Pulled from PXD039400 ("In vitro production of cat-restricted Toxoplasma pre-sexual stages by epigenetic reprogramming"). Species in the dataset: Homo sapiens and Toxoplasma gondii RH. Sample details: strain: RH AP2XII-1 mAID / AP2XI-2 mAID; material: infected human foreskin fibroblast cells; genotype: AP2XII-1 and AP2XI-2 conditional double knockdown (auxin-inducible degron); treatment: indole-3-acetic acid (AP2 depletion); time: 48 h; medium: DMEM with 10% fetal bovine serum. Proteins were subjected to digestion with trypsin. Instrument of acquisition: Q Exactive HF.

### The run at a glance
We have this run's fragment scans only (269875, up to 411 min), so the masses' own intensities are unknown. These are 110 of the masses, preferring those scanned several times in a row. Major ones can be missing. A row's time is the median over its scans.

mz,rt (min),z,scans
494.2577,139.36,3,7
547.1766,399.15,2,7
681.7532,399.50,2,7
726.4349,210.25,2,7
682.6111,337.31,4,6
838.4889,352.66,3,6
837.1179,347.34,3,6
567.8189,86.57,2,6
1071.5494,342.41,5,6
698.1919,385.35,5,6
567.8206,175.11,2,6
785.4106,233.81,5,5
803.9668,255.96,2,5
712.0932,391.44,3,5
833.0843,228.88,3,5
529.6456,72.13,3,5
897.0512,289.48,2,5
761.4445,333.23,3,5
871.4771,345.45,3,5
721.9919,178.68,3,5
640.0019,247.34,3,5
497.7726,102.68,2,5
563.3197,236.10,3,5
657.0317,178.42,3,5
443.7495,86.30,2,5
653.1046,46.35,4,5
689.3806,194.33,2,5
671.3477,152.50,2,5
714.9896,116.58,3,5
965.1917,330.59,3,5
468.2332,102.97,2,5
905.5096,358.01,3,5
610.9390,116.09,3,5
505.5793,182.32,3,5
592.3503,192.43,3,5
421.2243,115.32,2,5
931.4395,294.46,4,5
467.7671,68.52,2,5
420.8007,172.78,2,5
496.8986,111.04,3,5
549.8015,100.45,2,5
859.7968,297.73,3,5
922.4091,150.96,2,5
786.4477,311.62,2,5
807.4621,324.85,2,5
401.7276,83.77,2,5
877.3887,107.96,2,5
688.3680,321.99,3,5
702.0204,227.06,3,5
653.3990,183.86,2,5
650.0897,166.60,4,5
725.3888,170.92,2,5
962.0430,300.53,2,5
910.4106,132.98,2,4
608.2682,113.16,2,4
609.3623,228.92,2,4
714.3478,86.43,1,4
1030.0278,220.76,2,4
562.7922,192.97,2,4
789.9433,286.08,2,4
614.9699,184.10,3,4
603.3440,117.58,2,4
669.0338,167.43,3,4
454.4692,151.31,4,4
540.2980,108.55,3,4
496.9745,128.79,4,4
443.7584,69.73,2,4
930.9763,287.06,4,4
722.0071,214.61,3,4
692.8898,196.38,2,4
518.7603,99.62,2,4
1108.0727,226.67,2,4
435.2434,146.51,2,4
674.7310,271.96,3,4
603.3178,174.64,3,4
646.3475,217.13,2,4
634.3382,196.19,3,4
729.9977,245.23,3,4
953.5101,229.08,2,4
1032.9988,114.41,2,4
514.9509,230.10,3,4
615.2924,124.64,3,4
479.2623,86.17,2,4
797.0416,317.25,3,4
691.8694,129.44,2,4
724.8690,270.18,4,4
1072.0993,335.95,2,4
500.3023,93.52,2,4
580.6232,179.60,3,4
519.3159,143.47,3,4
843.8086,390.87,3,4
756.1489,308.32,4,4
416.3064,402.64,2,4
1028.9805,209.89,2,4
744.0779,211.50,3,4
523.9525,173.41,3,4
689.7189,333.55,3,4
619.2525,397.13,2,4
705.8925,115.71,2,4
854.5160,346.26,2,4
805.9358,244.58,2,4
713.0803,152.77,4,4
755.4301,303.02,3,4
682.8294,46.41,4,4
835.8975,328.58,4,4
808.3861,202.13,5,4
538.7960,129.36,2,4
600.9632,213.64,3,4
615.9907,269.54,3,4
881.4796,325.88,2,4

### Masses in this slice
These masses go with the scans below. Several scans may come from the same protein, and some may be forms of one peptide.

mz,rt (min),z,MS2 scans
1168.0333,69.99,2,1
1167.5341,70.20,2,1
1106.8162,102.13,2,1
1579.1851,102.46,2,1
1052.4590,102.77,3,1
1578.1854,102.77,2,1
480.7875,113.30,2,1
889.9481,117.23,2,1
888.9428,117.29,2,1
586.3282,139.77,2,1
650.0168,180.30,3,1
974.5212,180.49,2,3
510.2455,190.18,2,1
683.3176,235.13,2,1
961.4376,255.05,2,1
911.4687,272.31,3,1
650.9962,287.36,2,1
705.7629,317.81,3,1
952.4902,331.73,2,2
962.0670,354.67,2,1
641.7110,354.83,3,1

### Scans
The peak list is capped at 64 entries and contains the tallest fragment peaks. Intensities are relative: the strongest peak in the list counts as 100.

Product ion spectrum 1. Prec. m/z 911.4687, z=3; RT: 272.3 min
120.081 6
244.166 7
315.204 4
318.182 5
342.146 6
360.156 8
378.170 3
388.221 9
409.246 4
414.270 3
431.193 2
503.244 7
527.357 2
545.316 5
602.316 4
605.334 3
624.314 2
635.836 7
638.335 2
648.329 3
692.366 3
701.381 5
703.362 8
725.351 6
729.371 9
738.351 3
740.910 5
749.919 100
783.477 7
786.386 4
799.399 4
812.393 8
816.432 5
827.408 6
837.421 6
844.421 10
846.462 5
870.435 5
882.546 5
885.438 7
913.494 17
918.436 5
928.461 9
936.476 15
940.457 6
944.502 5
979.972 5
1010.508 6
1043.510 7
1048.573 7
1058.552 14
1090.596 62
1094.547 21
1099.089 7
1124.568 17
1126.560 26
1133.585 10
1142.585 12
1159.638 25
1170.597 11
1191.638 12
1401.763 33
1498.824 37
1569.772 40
Candidate: ETFASTASQLHSN(deam)VVNYVQQIVAPK (85%)
Protein: Aminopeptidase B (RNPEP, Q9H4A4, Homo sapiens)
Fragment matches:
| m/z | ion |
|---|---|
| 120.081 | imm. F |
| 244.166 | y2 |
| 315.204 | y3 |
| 360.156 | b3-18 |
| 378.170 | b3 |
| 414.270 | y4 |
| 431.193 | b4-18 |
| 527.357 | y5 |
| 783.477 | y7 |
| 882.546 | y8 |
| 1048.573 | y19^2 |
| 1099.089 | y20^2 |
| 1133.585 | y21-18^2 |
| 1159.638 | y10 |

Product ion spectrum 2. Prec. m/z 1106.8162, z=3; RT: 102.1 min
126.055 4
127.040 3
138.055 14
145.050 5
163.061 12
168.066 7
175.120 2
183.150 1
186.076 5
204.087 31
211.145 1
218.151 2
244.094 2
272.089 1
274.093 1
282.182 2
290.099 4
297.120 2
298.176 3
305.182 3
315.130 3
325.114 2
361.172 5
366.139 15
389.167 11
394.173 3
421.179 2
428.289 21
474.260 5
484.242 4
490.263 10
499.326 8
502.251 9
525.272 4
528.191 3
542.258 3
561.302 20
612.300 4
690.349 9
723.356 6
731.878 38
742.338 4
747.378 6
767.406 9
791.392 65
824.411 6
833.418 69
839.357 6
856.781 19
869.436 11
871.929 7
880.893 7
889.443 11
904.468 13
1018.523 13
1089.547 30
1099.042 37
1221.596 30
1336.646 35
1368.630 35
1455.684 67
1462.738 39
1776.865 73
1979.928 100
Candidate: ENAPLSFNITEAGQSAK carrying about 1541 Da of N-glycan of unsettled composition, taking the precursor as the M+1 isotope peak (90%)
Protein: SAG-related sequence SRS22C (TGRH88_032070, A0A7J6KAL4, Toxoplasma gondii)
Fragment matches:
| m/z | ion |
|---|---|
| 138.055 | HexNAc fragment |
| 168.066 | HexNAc-2H2O |
| 183.150 | int. PL-28 |
| 186.076 | HexNAc-H2O |
| 204.087 | HexNAc |
| 211.145 | int. PL |
| 218.151 | y2 |
| 244.094 | b2 |
| 282.182 | int. APL |
| 297.120 | b3-18 |
| 298.176 | int. PLS |
| 305.182 | y3 |
| 315.130 | b3 |
| 366.139 | HexHexNAc |
| 394.173 | b4-18 |
| 490.263 | y5 |
| 525.272 | b5 |
| 528.191 | Hex2HexNAc |
| 561.302 | y6 |
| 612.300 | b6 |
| 690.349 | y7 |
| 723.356 | y14-17^2 |
| 731.878 | y14^2 |
| 742.338 | b7-17 |
| 767.406 | y15^2 |
| 791.392 | y8 |
| 824.411 | y16^2 |
| 904.468 | y9 |
| 1018.523 | y10 |
| 1455.684 | b14-17 |
| 1462.738 | y14 |
| 1776.865 | Y0 |
| 1979.928 | Y1 |

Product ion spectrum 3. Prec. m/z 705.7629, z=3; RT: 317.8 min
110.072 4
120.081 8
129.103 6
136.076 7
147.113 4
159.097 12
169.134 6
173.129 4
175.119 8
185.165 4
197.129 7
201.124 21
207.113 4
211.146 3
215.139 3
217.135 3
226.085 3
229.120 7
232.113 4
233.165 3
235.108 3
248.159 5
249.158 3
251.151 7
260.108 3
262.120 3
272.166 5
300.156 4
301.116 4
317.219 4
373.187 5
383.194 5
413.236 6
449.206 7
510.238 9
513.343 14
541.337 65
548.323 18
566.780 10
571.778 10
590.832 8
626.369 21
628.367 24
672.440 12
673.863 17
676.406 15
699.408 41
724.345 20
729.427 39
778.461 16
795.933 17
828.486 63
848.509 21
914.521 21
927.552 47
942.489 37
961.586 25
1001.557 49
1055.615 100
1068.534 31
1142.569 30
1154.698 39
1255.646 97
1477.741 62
Candidate: LHALLATQLVQVVSELRPK (99%)
Protein: RNA-editing substrate-binding complex 6 protein domain-containing protein (TGRH88_065580, A0A7J6JW30, Toxoplasma gondii)
Fragment matches:
| m/z | ion |
|---|---|
| 110.072 | imm. H |
| 129.103 | y1-18 |
| 147.113 | y1 |
| 251.151 | b2 |
| 513.343 | y4 |
| 729.427 | y6 |
| 828.486 | y7 |
| 848.509 | b8 |
| 927.552 | y8 |
| 961.586 | b9 |
| 1055.615 | y9 |
| 1154.698 | y10 |

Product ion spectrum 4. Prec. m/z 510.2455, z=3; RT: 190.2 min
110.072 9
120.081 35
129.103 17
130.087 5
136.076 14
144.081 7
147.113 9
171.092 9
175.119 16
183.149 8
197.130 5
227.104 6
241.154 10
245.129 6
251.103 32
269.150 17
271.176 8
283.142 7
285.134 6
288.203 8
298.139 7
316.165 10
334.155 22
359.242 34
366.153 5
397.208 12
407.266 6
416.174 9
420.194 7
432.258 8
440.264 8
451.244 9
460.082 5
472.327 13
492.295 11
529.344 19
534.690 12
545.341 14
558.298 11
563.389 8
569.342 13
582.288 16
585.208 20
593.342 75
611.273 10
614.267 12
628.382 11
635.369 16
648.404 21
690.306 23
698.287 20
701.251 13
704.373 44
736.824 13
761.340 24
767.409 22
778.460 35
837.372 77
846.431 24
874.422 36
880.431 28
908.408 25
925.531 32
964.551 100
Candidate: unassigned

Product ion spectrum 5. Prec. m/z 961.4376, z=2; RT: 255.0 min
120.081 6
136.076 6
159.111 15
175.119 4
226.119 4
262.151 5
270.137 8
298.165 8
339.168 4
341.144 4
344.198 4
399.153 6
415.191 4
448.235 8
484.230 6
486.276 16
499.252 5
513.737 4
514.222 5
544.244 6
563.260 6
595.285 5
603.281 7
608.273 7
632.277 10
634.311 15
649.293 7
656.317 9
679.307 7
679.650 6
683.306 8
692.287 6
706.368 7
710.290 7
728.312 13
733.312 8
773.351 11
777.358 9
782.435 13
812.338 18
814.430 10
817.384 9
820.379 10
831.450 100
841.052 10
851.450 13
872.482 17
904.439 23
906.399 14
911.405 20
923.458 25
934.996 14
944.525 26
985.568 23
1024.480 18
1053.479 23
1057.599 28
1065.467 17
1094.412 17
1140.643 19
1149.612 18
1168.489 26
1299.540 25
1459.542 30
Candidate: FTIVC(cam)MDEFVDDC(cam)LR picked at isotope +2 (90%)
Protein: Pre-mRNA-splicing factor 38 (BN1205_080535, V4ZI95, Toxoplasma gondii)
Fragment matches:
| m/z | ion |
|---|---|
| 120.081 | imm. F |
| 175.119 | y1 |
| 344.198 | b3-18 |
| 448.235 | y3 |
| 563.260 | y4 |
| 777.358 | y6 |
| 906.399 | y7-18 |
| 1053.479 | y8 |
| 1168.489 | y9 |
| 1299.540 | y10 |
| 1459.542 | y11 |

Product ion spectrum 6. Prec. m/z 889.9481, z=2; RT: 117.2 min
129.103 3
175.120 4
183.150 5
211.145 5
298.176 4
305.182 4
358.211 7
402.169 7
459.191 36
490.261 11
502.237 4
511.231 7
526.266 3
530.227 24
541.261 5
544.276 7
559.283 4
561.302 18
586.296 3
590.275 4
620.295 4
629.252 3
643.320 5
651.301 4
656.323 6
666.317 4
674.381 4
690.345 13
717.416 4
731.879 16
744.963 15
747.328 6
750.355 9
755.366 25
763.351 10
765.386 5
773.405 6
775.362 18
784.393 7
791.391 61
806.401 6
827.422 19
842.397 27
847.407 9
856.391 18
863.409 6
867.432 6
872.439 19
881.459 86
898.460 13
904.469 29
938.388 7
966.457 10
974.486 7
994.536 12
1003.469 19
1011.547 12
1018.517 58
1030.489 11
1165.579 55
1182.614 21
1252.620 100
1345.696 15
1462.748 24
Candidate: ENAPLSFNITEAGQSAK picked at isotope +2 (95%) or EN(deam)APLSFNITEAGQSAK picked at isotope +1 (5%)
Deamidation and a 13C precursor both add about 1 Da.
Protein: SAG-related sequence SRS22C (TGRH88_032070, A0A7J6KAL4, Toxoplasma gondii)
Fragment matches (first sequence):
| m/z | ion |
|---|---|
| 129.103 | y1-18 |
| 183.150 | int. PL-28 |
| 211.145 | int. PL |
| 298.176 | int. PLS |
| 305.182 | y3 |
| 490.261 | y5 |
| 544.276 | y6-17 |
| 561.302 | y6 |
| 690.345 | y7 |
| 731.879 | y14^2 |
| 791.391 | y8 |
| 856.391 | b8-17 |
| 904.469 | y9 |
| 1018.517 | y10 |
| 1165.579 | y11 |
| 1252.620 | y12 |
| 1462.748 | y14 |

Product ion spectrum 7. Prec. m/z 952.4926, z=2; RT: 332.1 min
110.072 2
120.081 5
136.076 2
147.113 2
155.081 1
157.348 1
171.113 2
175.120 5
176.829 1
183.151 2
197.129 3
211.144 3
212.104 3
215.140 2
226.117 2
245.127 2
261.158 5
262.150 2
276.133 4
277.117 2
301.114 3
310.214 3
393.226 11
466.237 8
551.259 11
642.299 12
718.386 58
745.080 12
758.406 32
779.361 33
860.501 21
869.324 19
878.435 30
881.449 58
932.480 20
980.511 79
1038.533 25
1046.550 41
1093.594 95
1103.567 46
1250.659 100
Candidate: unidentified

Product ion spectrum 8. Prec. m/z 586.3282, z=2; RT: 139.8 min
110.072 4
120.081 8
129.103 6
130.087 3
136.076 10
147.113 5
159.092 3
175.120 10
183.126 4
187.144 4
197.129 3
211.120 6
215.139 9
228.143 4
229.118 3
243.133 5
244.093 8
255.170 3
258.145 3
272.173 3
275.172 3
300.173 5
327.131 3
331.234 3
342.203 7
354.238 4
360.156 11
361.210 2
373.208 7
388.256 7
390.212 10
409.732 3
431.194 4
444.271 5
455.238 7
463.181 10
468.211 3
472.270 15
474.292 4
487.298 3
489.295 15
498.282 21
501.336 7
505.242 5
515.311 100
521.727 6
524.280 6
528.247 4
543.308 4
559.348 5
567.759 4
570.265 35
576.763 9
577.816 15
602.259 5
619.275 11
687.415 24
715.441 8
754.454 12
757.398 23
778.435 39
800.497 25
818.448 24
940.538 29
Candidate: DQQLWLLQK (99%)
Protein: Pre-mRNA-splicing factor 38 (BN1205_080535, V4ZI95, Toxoplasma gondii)
Fragment matches:
| m/z | ion |
|---|---|
| 129.103 | y1-18 |
| 130.087 | y1-17 |
| 147.113 | y1 |
| 159.092 | imm. W |
| 244.093 | b2 |
| 258.145 | y2-17 |
| 275.172 | y2 |
| 388.256 | y3 |
| 468.211 | b4-17 |
| 501.336 | y4 |
| 577.816 | parent-17^2 |
| 687.415 | y5 |
| 800.497 | y6 |

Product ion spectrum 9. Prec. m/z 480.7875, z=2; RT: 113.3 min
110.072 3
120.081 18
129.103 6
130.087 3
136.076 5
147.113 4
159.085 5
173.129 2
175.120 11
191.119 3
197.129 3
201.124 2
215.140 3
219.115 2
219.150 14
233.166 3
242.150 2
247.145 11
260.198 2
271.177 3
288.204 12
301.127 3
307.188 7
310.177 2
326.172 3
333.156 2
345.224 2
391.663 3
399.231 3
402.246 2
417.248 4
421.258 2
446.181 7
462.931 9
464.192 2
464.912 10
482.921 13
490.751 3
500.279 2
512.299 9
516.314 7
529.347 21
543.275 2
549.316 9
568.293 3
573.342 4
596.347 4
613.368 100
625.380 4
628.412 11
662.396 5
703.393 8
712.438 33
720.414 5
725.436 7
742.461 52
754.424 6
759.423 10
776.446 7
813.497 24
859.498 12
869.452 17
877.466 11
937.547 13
Candidate: FANVLQLR (99%)
Protein: RNA-editing substrate-binding complex 6 protein domain-containing protein (TGRH88_065580, A0A7J6JW30, Toxoplasma gondii)
Fragment matches:
| m/z | ion |
|---|---|
| 120.081 | imm. F |
| 175.120 | y1 |
| 191.119 | a2 |
| 219.115 | b2 |
| 271.177 | y2-17 |
| 288.204 | y2 |
| 333.156 | b3 |
| 399.231 | y3-17 |
| 529.347 | y4 |
| 628.412 | y5 |
| 725.436 | y6-17 |
| 742.461 | y6 |
| 813.497 | y7 |
Likely interfering peptide: VFVPVELR, charge 2, m/z 479.79; its peaks: b2 247.145, y3 417.248, y4 516.314, y5 613.368, y6 712.438

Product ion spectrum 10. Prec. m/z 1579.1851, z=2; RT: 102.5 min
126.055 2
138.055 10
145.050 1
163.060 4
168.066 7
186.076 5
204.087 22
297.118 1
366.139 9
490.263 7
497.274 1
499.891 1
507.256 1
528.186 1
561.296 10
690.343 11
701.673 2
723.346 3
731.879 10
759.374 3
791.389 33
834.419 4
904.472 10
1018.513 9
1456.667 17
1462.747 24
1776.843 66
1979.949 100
Candidate: ENAPLSFN(HexNAc2Hex6)ITEAGQSAK picked at isotope +2 (90%)
Protein: SAG-related sequence SRS22C (TGRH88_032070, A0A7J6KAL4, Toxoplasma gondii)
Fragment matches:
| m/z | ion |
|---|---|
| 138.055 | HexNAc fragment |
| 168.066 | HexNAc-2H2O |
| 186.076 | HexNAc-H2O |
| 204.087 | HexNAc |
| 297.118 | b3-18 |
| 366.139 | HexHexNAc |
| 490.263 | y5 |
| 507.256 | b5-18 |
| 528.186 | Hex2HexNAc |
| 561.296 | y6 |
| 690.343 | y7 |
| 731.879 | y14^2 |
| 759.374 | b7 |
| 791.389 | y8 |
| 904.472 | y9 |
| 1018.513 | y10 |
| 1462.747 | y14 |
| 1776.843 | Y0 |
| 1979.949 | Y1 |

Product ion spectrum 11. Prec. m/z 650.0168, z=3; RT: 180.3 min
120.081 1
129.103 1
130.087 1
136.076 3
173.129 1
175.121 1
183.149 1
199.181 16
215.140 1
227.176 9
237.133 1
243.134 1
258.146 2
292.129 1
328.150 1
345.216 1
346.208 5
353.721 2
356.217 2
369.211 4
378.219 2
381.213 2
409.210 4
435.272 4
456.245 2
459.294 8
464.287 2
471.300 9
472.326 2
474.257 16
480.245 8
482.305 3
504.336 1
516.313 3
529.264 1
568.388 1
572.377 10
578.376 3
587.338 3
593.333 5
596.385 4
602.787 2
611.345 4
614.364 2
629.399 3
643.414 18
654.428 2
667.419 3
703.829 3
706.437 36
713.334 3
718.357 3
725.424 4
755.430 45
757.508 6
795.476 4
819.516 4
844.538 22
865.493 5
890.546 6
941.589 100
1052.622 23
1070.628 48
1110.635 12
Candidate: TNAELSYTLTVPALPTEK (60%)
Protein: SAG-related sequence SRS22C (TGRH88_032070, A0A7J6KAL4, Toxoplasma gondii), if the peptide is right
Fragment matches:
| m/z | ion |
|---|---|
| 129.103 | y1-18 |
| 130.087 | y1-17 |
| 136.076 | imm. Y |
| 258.146 | y2-18 |
| 369.211 | y7-18^2 |
| 378.219 | y7^2 |
| 456.245 | y4-18 |
| 474.257 | y4 |
| 529.264 | b5 |
| 587.338 | y5 |
| 755.430 | y7 |

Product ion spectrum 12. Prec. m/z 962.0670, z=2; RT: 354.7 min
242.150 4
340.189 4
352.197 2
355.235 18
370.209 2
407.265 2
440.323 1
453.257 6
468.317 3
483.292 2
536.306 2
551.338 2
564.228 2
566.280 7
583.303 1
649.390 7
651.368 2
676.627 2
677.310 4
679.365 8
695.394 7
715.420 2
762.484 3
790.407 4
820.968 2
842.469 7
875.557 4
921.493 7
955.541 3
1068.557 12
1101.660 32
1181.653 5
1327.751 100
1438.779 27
Candidate: LLQIQPEPEIILEFIK (99%)
Protein: Pre-mRNA-splicing factor 38 (BN1205_080535, V4ZI95, Toxoplasma gondii)
Fragment matches:
| m/z | ion |
|---|---|
| 242.150 | int. LQ |
| 340.189 | int. PEI |
| 355.235 | b3 |
| 370.209 | int. QIQ |
| 407.265 | y3 |
| 440.323 | a4 |
| 468.317 | b4 |
| 483.292 | int. LQIQ |
| 536.306 | y4 |
| 551.338 | y9^2 |
| 566.280 | int. PEPEI |
| 649.390 | y5 |
| 679.365 | int. PEPEII |
| 695.394 | int. PEIILE |
| 762.484 | y6 |
| 875.557 | y7 |
| 1101.660 | y9 |
| 1327.751 | y11 |
| 1438.779 | y12-17 |

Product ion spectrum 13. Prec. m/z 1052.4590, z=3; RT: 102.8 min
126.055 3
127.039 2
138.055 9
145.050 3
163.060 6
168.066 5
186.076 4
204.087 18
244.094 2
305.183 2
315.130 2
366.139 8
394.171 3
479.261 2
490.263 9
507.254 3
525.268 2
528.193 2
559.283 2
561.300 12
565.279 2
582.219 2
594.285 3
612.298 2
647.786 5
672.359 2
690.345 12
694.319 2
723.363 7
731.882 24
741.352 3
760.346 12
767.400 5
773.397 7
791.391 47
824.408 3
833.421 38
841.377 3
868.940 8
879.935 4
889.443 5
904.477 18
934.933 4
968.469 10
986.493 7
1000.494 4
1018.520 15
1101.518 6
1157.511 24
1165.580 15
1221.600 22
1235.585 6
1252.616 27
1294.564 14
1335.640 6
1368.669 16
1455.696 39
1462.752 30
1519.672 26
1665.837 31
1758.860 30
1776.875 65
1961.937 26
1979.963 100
Candidate: ENAPLSFN(HexNAc2Hex6)ITEAGQSAK (90%)
Protein: SAG-related sequence SRS22C (TGRH88_032070, A0A7J6KAL4, Toxoplasma gondii)
Fragment matches:
| m/z | ion |
|---|---|
| 138.055 | HexNAc fragment |
| 168.066 | HexNAc-2H2O |
| 186.076 | HexNAc-H2O |
| 204.087 | HexNAc |
| 244.094 | b2 |
| 305.183 | y3 |
| 315.130 | b3 |
| 366.139 | HexHexNAc |
| 394.171 | b4-18 |
| 490.263 | y5 |
| 507.254 | b5-18 |
| 525.268 | b5 |
| 528.193 | Hex2HexNAc |
| 561.300 | y6 |
| 594.285 | b6-18 |
| 612.298 | b6 |
| 690.345 | y7 |
| 723.363 | y14-17^2 |
| 731.882 | y14^2 |
| 741.352 | b7-18 |
| 767.400 | y15^2 |
| 791.391 | y8 |
| 904.477 | y9 |
| 986.493 | b9 |
| 1018.520 | y10 |
| 1165.580 | y11 |
| 1235.585 | y12-17 |
| 1252.616 | y12 |
| 1462.752 | y14 |
| 1776.875 | Y0 |
| 1979.963 | Y1 |

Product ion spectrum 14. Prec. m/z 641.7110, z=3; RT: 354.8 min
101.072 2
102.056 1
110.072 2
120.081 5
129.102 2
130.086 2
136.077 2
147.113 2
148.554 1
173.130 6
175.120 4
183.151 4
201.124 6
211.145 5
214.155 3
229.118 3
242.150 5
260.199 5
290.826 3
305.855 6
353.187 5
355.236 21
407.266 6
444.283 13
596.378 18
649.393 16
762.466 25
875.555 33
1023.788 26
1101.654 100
The same neutral mass as scan 12, in a different charge state and at about the same time. Recurring here: scan 12's b3, y3, y5, y7 and y9.
Candidate: LLQIQPEPEIILEFIK (99%)
Protein: Pre-mRNA-splicing factor 38 (BN1205_080535, V4ZI95, Toxoplasma gondii)
Fragment matches:
| m/z | ion |
|---|---|
| 101.072 | imm. Q |
| 102.056 | imm. E |
| 120.081 | imm. F |
| 129.102 | y1-18 |
| 130.086 | y1-17 |
| 147.113 | y1 |
| 214.155 | int. LQ-28 |
| 242.150 | int. LQ |
| 260.199 | y2 |
| 355.236 | b3 |
| 407.266 | y3 |
| 596.378 | b5 |
| 649.393 | y5 |
| 762.466 | y6 |
| 875.555 | y7 |
| 1101.654 | y9 |

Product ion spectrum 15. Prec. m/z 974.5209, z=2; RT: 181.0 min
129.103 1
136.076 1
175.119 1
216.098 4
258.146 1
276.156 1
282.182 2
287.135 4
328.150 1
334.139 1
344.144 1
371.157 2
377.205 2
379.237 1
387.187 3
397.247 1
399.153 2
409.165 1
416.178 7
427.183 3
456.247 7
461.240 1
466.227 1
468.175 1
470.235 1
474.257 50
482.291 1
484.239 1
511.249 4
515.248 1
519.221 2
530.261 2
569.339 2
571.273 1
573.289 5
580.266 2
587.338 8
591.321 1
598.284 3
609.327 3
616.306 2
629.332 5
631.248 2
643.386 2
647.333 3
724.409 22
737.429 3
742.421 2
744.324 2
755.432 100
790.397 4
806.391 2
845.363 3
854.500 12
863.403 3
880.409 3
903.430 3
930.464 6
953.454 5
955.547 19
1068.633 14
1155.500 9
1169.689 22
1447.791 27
Candidate: TNAELSYTLTVPALPTEK (99%)
Protein: SAG-related sequence SRS22C (TGRH88_032070, A0A7J6KAL4, Toxoplasma gondii)
Fragment matches:
| m/z | ion |
|---|---|
| 129.103 | y1-18 |
| 136.076 | imm. Y |
| 216.098 | b2 |
| 258.146 | y2-18 |
| 276.156 | y2 |
| 282.182 | int. PAL |
| 287.135 | b3 |
| 328.150 | int. PTE |
| 377.205 | y3 |
| 379.237 | int. PALP |
| 399.153 | b4-17 |
| 416.178 | b4 |
| 456.247 | y4-18 |
| 474.257 | y4 |
| 511.249 | b5-18 |
| 587.338 | y5 |
| 598.284 | b6-18 |
| 609.327 | int. PALPTE |
| 737.429 | y7-18 |
| 755.432 | y7 |
| 854.500 | y8 |
| 880.409 | b8 |
| 955.547 | y9 |
| 1068.633 | y10 |
| 1169.689 | y11 |

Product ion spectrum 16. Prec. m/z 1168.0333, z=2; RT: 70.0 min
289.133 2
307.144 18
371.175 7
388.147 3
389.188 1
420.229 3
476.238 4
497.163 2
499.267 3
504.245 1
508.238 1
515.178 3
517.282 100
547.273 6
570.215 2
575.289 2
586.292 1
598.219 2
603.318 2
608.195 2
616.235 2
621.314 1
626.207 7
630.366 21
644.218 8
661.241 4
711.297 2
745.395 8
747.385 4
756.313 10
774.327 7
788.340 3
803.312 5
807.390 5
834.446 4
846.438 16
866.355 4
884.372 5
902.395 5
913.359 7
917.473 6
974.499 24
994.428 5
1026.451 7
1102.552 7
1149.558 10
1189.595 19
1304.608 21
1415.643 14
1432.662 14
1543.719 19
Candidate: GTDSGNELQQDSQGATDIPIC(cam)K picked at isotope +1 (98%)
Protein: SAG-related sequence SRS22C (TGRH88_032070, A0A7J6KAL4, Toxoplasma gondii)
Fragment matches:
| m/z | ion |
|---|---|
| 289.133 | y2-18 |
| 307.144 | y2 |
| 371.175 | int. PIC(cam) |
| 388.147 | int. SGNE |
| 420.229 | y3 |
| 499.267 | y4-18 |
| 515.178 | b6-17 |
| 517.282 | y4 |
| 586.292 | y11-18^2 |
| 630.366 | y5 |
| 644.218 | b7-17 |
| 661.241 | b7 |
| 745.395 | y6 |
| 756.313 | b8-18 |
| 774.327 | b8 |
| 846.438 | y7 |
| 884.372 | b9-18 |
| 902.395 | b9 |
| 917.473 | y8 |
| 974.499 | y9 |
| 1102.552 | y10 |
| 1189.595 | y11 |
| 1304.608 | y12 |
| 1415.643 | y13-17 |
| 1432.662 | y13 |
| 1543.719 | y14-17 |

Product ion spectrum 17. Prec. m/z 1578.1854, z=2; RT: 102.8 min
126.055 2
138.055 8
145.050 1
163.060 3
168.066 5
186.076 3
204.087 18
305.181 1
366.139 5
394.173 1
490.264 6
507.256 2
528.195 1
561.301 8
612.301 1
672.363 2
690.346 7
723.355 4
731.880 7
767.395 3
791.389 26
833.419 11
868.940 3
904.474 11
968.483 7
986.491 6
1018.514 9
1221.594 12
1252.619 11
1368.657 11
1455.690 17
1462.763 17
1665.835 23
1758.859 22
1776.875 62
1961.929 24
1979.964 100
Candidate: ENAPLSFN(HexNAc2Hex6)ITEAGQSAK (90%)
Protein: SAG-related sequence SRS22C (TGRH88_032070, A0A7J6KAL4, Toxoplasma gondii)
Fragment matches:
| m/z | ion |
|---|---|
| 138.055 | HexNAc fragment |
| 168.066 | HexNAc-2H2O |
| 186.076 | HexNAc-H2O |
| 204.087 | HexNAc |
| 305.181 | y3 |
| 366.139 | HexHexNAc |
| 394.173 | b4-18 |
| 490.264 | y5 |
| 507.256 | b5-18 |
| 528.195 | Hex2HexNAc |
| 561.301 | y6 |
| 612.301 | b6 |
| 690.346 | y7 |
| 723.355 | y14-17^2 |
| 731.880 | y14^2 |
| 767.395 | y15^2 |
| 791.389 | y8 |
| 904.474 | y9 |
| 968.483 | b9-18 |
| 986.491 | b9 |
| 1018.514 | y10 |
| 1252.619 | y12 |
| 1455.690 | b14-17 |
| 1462.763 | y14 |
| 1776.875 | Y0 |
| 1979.964 | Y1 |

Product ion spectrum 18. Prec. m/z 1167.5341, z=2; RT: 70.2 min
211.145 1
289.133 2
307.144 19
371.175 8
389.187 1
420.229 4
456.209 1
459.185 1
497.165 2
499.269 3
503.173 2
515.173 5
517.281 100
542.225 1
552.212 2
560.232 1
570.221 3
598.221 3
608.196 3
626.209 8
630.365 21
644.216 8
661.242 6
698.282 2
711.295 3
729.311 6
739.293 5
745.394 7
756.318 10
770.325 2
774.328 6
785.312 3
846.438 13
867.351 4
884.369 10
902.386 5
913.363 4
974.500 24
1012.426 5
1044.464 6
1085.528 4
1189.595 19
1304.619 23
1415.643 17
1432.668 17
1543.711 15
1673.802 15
Candidate: GTDSGNELQQDSQGATDIPIC(cam)K (85%) or GTESGNDLQQDSQGATDIPIC(cam)K (10%)
The fragments do not clearly separate these candidates.
Protein: SAG-related sequence SRS22C (TGRH88_032070, A0A7J6KAL4, Toxoplasma gondii)
Fragment matches (first sequence):
| m/z | ion |
|---|---|
| 211.145 | int. IP |
| 289.133 | y2-18 |
| 307.144 | y2 |
| 371.175 | int. PIC(cam) |
| 420.229 | y3 |
| 459.185 | int. QQDS |
| 499.269 | y4-18 |
| 515.173 | b6-17 |
| 517.281 | y4 |
| 630.365 | y5 |
| 644.216 | b7-17 |
| 661.242 | b7 |
| 745.394 | y6 |
| 756.318 | b8-18 |
| 774.328 | b8 |
| 846.438 | y7 |
| 884.369 | b9-18 |
| 902.386 | b9 |
| 974.500 | y9 |
| 1012.426 | b10-18 |
| 1085.528 | y10-17 |
| 1189.595 | y11 |
| 1304.619 | y12 |
| 1415.643 | y13-17 |
| 1432.668 | y13 |
| 1543.711 | y14-17 |

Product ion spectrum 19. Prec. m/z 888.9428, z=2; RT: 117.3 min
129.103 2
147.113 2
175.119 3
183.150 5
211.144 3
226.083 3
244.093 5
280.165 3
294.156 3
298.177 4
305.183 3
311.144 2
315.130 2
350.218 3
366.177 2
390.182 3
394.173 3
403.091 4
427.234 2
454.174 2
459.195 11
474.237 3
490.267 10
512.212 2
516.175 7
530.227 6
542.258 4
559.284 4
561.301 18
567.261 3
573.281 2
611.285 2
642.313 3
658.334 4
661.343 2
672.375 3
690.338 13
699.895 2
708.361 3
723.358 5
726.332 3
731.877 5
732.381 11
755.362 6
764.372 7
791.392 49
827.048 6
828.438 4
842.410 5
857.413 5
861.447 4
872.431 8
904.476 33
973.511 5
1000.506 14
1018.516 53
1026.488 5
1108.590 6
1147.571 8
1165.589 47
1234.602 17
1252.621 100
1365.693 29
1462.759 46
Candidate: ENAPLSFNITEAGQSAK (99%)
Protein: SAG-related sequence SRS22C (TGRH88_032070, A0A7J6KAL4, Toxoplasma gondii)
Fragment matches:
| m/z | ion |
|---|---|
| 129.103 | y1-18 |
| 147.113 | y1 |
| 183.150 | int. PL-28 |
| 211.144 | int. PL |
| 226.083 | b2-18 |
| 244.093 | b2 |
| 280.165 | int. PLS-18 |
| 298.177 | int. PLS |
| 305.183 | y3 |
| 315.130 | b3 |
| 394.173 | b4-18 |
| 490.267 | y5 |
| 561.301 | y6 |
| 672.375 | int. PLSFNI |
| 690.338 | y7 |
| 731.877 | y14^2 |
| 791.392 | y8 |
| 904.476 | y9 |
| 1000.506 | y10-18 |
| 1018.516 | y10 |
| 1147.571 | y11-18 |
| 1165.589 | y11 |
| 1234.602 | y12-18 |
| 1252.621 | y12 |
| 1365.693 | y13 |
| 1462.759 | y14 |

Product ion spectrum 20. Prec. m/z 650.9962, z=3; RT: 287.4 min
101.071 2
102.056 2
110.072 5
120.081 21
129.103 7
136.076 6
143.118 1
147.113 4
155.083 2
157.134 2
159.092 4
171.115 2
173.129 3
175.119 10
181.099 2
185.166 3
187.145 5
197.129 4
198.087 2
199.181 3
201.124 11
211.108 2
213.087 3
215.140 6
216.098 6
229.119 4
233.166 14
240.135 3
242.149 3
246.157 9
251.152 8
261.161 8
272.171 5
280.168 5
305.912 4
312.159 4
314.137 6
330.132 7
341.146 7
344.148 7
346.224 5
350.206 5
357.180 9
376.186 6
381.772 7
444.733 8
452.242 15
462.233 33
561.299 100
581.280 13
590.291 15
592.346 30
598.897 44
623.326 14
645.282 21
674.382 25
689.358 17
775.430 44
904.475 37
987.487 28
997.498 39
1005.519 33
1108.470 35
Candidate: FLDDVVQETETLVSEAR (99%)
Protein: RNA-editing substrate-binding complex 6 protein domain-containing protein (TGRH88_065580, A0A7J6JW30, Toxoplasma gondii)
Fragment matches:
| m/z | ion |
|---|---|
| 101.071 | imm. Q |
| 102.056 | imm. E |
| 120.081 | imm. F |
| 175.119 | y1 |
| 187.145 | int. TL-28 |
| 197.129 | int. TL-18 |
| 201.124 | int. LD-28 |
| 215.140 | int. TL |
| 229.119 | int. LD |
| 233.166 | a2 |
| 246.157 | y2 |
| 261.161 | b2 |
| 330.132 | int. DDV |
| 344.148 | int. LDD |
| 357.180 | int. VQE |
| 376.186 | b3 |
| 462.233 | y4 |
| 561.299 | y5 |
| 590.291 | b5 |
| 674.382 | y6 |
| 689.358 | b6 |
| 775.430 | y7 |
| 904.475 | y8 |
| 1005.519 | y9 |

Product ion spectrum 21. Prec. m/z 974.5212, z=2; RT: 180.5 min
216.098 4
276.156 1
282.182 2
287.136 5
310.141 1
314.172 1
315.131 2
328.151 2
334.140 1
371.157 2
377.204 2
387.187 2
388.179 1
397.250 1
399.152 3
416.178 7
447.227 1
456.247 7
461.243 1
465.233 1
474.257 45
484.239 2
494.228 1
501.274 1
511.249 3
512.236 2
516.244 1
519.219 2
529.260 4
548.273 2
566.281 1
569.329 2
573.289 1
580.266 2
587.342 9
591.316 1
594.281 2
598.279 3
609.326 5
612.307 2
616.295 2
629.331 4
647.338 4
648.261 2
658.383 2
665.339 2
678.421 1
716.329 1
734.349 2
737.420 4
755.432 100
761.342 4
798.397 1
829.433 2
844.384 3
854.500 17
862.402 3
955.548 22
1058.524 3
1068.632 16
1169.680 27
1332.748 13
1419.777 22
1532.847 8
Same precursor as scan 15. The peaks in common include that scan's y3, y4, y5, y7, y8, y9, y10 and y11.
Candidate: TNAELSYTLTVPALPTEK (99%)
Protein: SAG-related sequence SRS22C (TGRH88_032070, A0A7J6KAL4, Toxoplasma gondii)
Fragment matches:
| m/z | ion |
|---|---|
| 216.098 | b2 |
| 276.156 | y2 |
| 282.182 | int. PAL |
| 287.136 | b3 |
| 310.141 | int. PTE-18 |
| 314.172 | int. AEL |
| 315.131 | int. NAE |
| 328.151 | int. PTE |
| 377.204 | y3 |
| 399.152 | b4-17 |
| 416.178 | b4 |
| 456.247 | y4-18 |
| 465.233 | int. LSYT |
| 474.257 | y4 |
| 511.249 | b5-18 |
| 512.236 | b5-17 |
| 529.260 | b5 |
| 569.329 | y5-18 |
| 587.342 | y5 |
| 598.279 | b6-18 |
| 609.326 | int. PALPTE |
| 616.295 | b6 |
| 658.383 | y6 |
| 737.420 | y7-18 |
| 755.432 | y7 |
| 761.342 | b7-18 |
| 854.500 | y8 |
| 862.402 | b8-18 |
| 955.548 | y9 |
| 1068.632 | y10 |
| 1169.680 | y11 |
| 1332.748 | y12 |
| 1419.777 | y13 |

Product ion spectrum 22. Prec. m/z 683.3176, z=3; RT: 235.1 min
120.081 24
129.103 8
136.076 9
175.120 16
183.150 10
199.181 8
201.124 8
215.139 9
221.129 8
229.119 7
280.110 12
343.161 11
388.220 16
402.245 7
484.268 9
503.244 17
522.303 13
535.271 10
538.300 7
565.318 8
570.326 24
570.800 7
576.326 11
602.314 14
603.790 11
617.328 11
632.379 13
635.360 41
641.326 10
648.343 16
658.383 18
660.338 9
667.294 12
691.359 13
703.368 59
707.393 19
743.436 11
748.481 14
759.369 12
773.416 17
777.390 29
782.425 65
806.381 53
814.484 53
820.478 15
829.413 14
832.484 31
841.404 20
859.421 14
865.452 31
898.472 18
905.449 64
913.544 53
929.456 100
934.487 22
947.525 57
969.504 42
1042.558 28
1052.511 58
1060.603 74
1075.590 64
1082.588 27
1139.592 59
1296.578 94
Candidate: FTIVC(cam)MDEFVDDC(cam)LRK (90%)
Protein: Pre-mRNA-splicing factor 38 (BN1205_080535, V4ZI95, Toxoplasma gondii)
Fragment matches:
| m/z | ion |
|---|---|
| 120.081 | imm. F |
| 129.103 | y1-18 |
| 221.129 | a2 |
| 576.326 | y4 |
| 691.359 | y5 |
| 806.381 | y6 |
| 905.449 | y7 |
| 1052.511 | y8 |
| 1296.578 | y10 |

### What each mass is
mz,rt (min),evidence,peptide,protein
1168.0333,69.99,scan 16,GTDSGNELQQDSQGATDIPIC(cam)K picked at isotope +1,SAG-related sequence SRS22C (A0A7J6KAL4)
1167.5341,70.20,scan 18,GTDSGNELQQDSQGATDIPIC(cam)K,SAG-related sequence SRS22C (A0A7J6KAL4)
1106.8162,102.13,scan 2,"ENAPLSFNITEAGQSAK carrying about 1541 Da of N-glycan of unsettled composition, taking the precursor as the M+1 isotope peak",SAG-related sequence SRS22C (A0A7J6KAL4)
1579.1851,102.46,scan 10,ENAPLSFN(HexNAc2Hex6)ITEAGQSAK picked at isotope +2,SAG-related sequence SRS22C (A0A7J6KAL4)
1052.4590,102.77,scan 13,ENAPLSFN(HexNAc2Hex6)ITEAGQSAK,SAG-related sequence SRS22C (A0A7J6KAL4)
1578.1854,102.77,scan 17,ENAPLSFN(HexNAc2Hex6)ITEAGQSAK,SAG-related sequence SRS22C (A0A7J6KAL4)
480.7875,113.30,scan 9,FANVLQLR,RNA-editing substrate-binding complex 6 protein domain-containing protein (A0A7J6JW30)
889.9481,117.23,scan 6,ENAPLSFNITEAGQSAK picked at isotope +2,SAG-related sequence SRS22C (A0A7J6KAL4)
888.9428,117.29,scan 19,ENAPLSFNITEAGQSAK,SAG-related sequence SRS22C (A0A7J6KAL4)
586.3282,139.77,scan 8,DQQLWLLQK,Pre-mRNA-splicing factor 38 (V4ZI95)
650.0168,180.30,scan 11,TNAELSYTLTVPALPTEK (uncertain),"SAG-related sequence SRS22C (A0A7J6KAL4), if the peptide is right"
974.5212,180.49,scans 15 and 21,TNAELSYTLTVPALPTEK,SAG-related sequence SRS22C (A0A7J6KAL4)
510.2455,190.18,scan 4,unlabelled,-
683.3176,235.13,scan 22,FTIVC(cam)MDEFVDDC(cam)LRK,Pre-mRNA-splicing factor 38 (V4ZI95)
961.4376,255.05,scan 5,FTIVC(cam)MDEFVDDC(cam)LR picked at isotope +2,Pre-mRNA-splicing factor 38 (V4ZI95)
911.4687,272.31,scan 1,ETFASTASQLHSN(deam)VVNYVQQIVAPK,RNPEP
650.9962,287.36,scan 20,FLDDVVQETETLVSEAR,RNA-editing substrate-binding complex 6 protein domain-containing protein (A0A7J6JW30)
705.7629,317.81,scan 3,LHALLATQLVQVVSELRPK,RNA-editing substrate-binding complex 6 protein domain-containing protein (A0A7J6JW30)
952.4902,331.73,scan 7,unlabelled,-
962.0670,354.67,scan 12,LLQIQPEPEIILEFIK,Pre-mRNA-splicing factor 38 (V4ZI95)
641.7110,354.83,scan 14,LLQIQPEPEIILEFIK,Pre-mRNA-splicing factor 38 (V4ZI95)

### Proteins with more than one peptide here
- Scans 2, 6, 10, 13, 15, 16, 17, 18, 19 and 21: 3 peptides of SAG-related sequence SRS22C (TGRH88_032070, A0A7J6KAL4, Toxoplasma gondii). These scans cover residues 23-61 and 113-130 of its 186 residues. Scan 11 may belong here too.
- Scans 3, 9 and 20: 3 peptides of RNA-editing substrate-binding complex 6 protein domain-containing protein (TGRH88_065580, A0A7J6JW30, Toxoplasma gondii). These scans cover residues 196-214, 474-481 and 499-515 of its 674 residues.
- Scans 5, 8, 12, 14 and 22: 4 peptides of Pre-mRNA-splicing factor 38 (BN1205_080535, V4ZI95, Toxoplasma gondii). These scans cover residues 77-92, 139-154 and 207-215 of its 528 residues.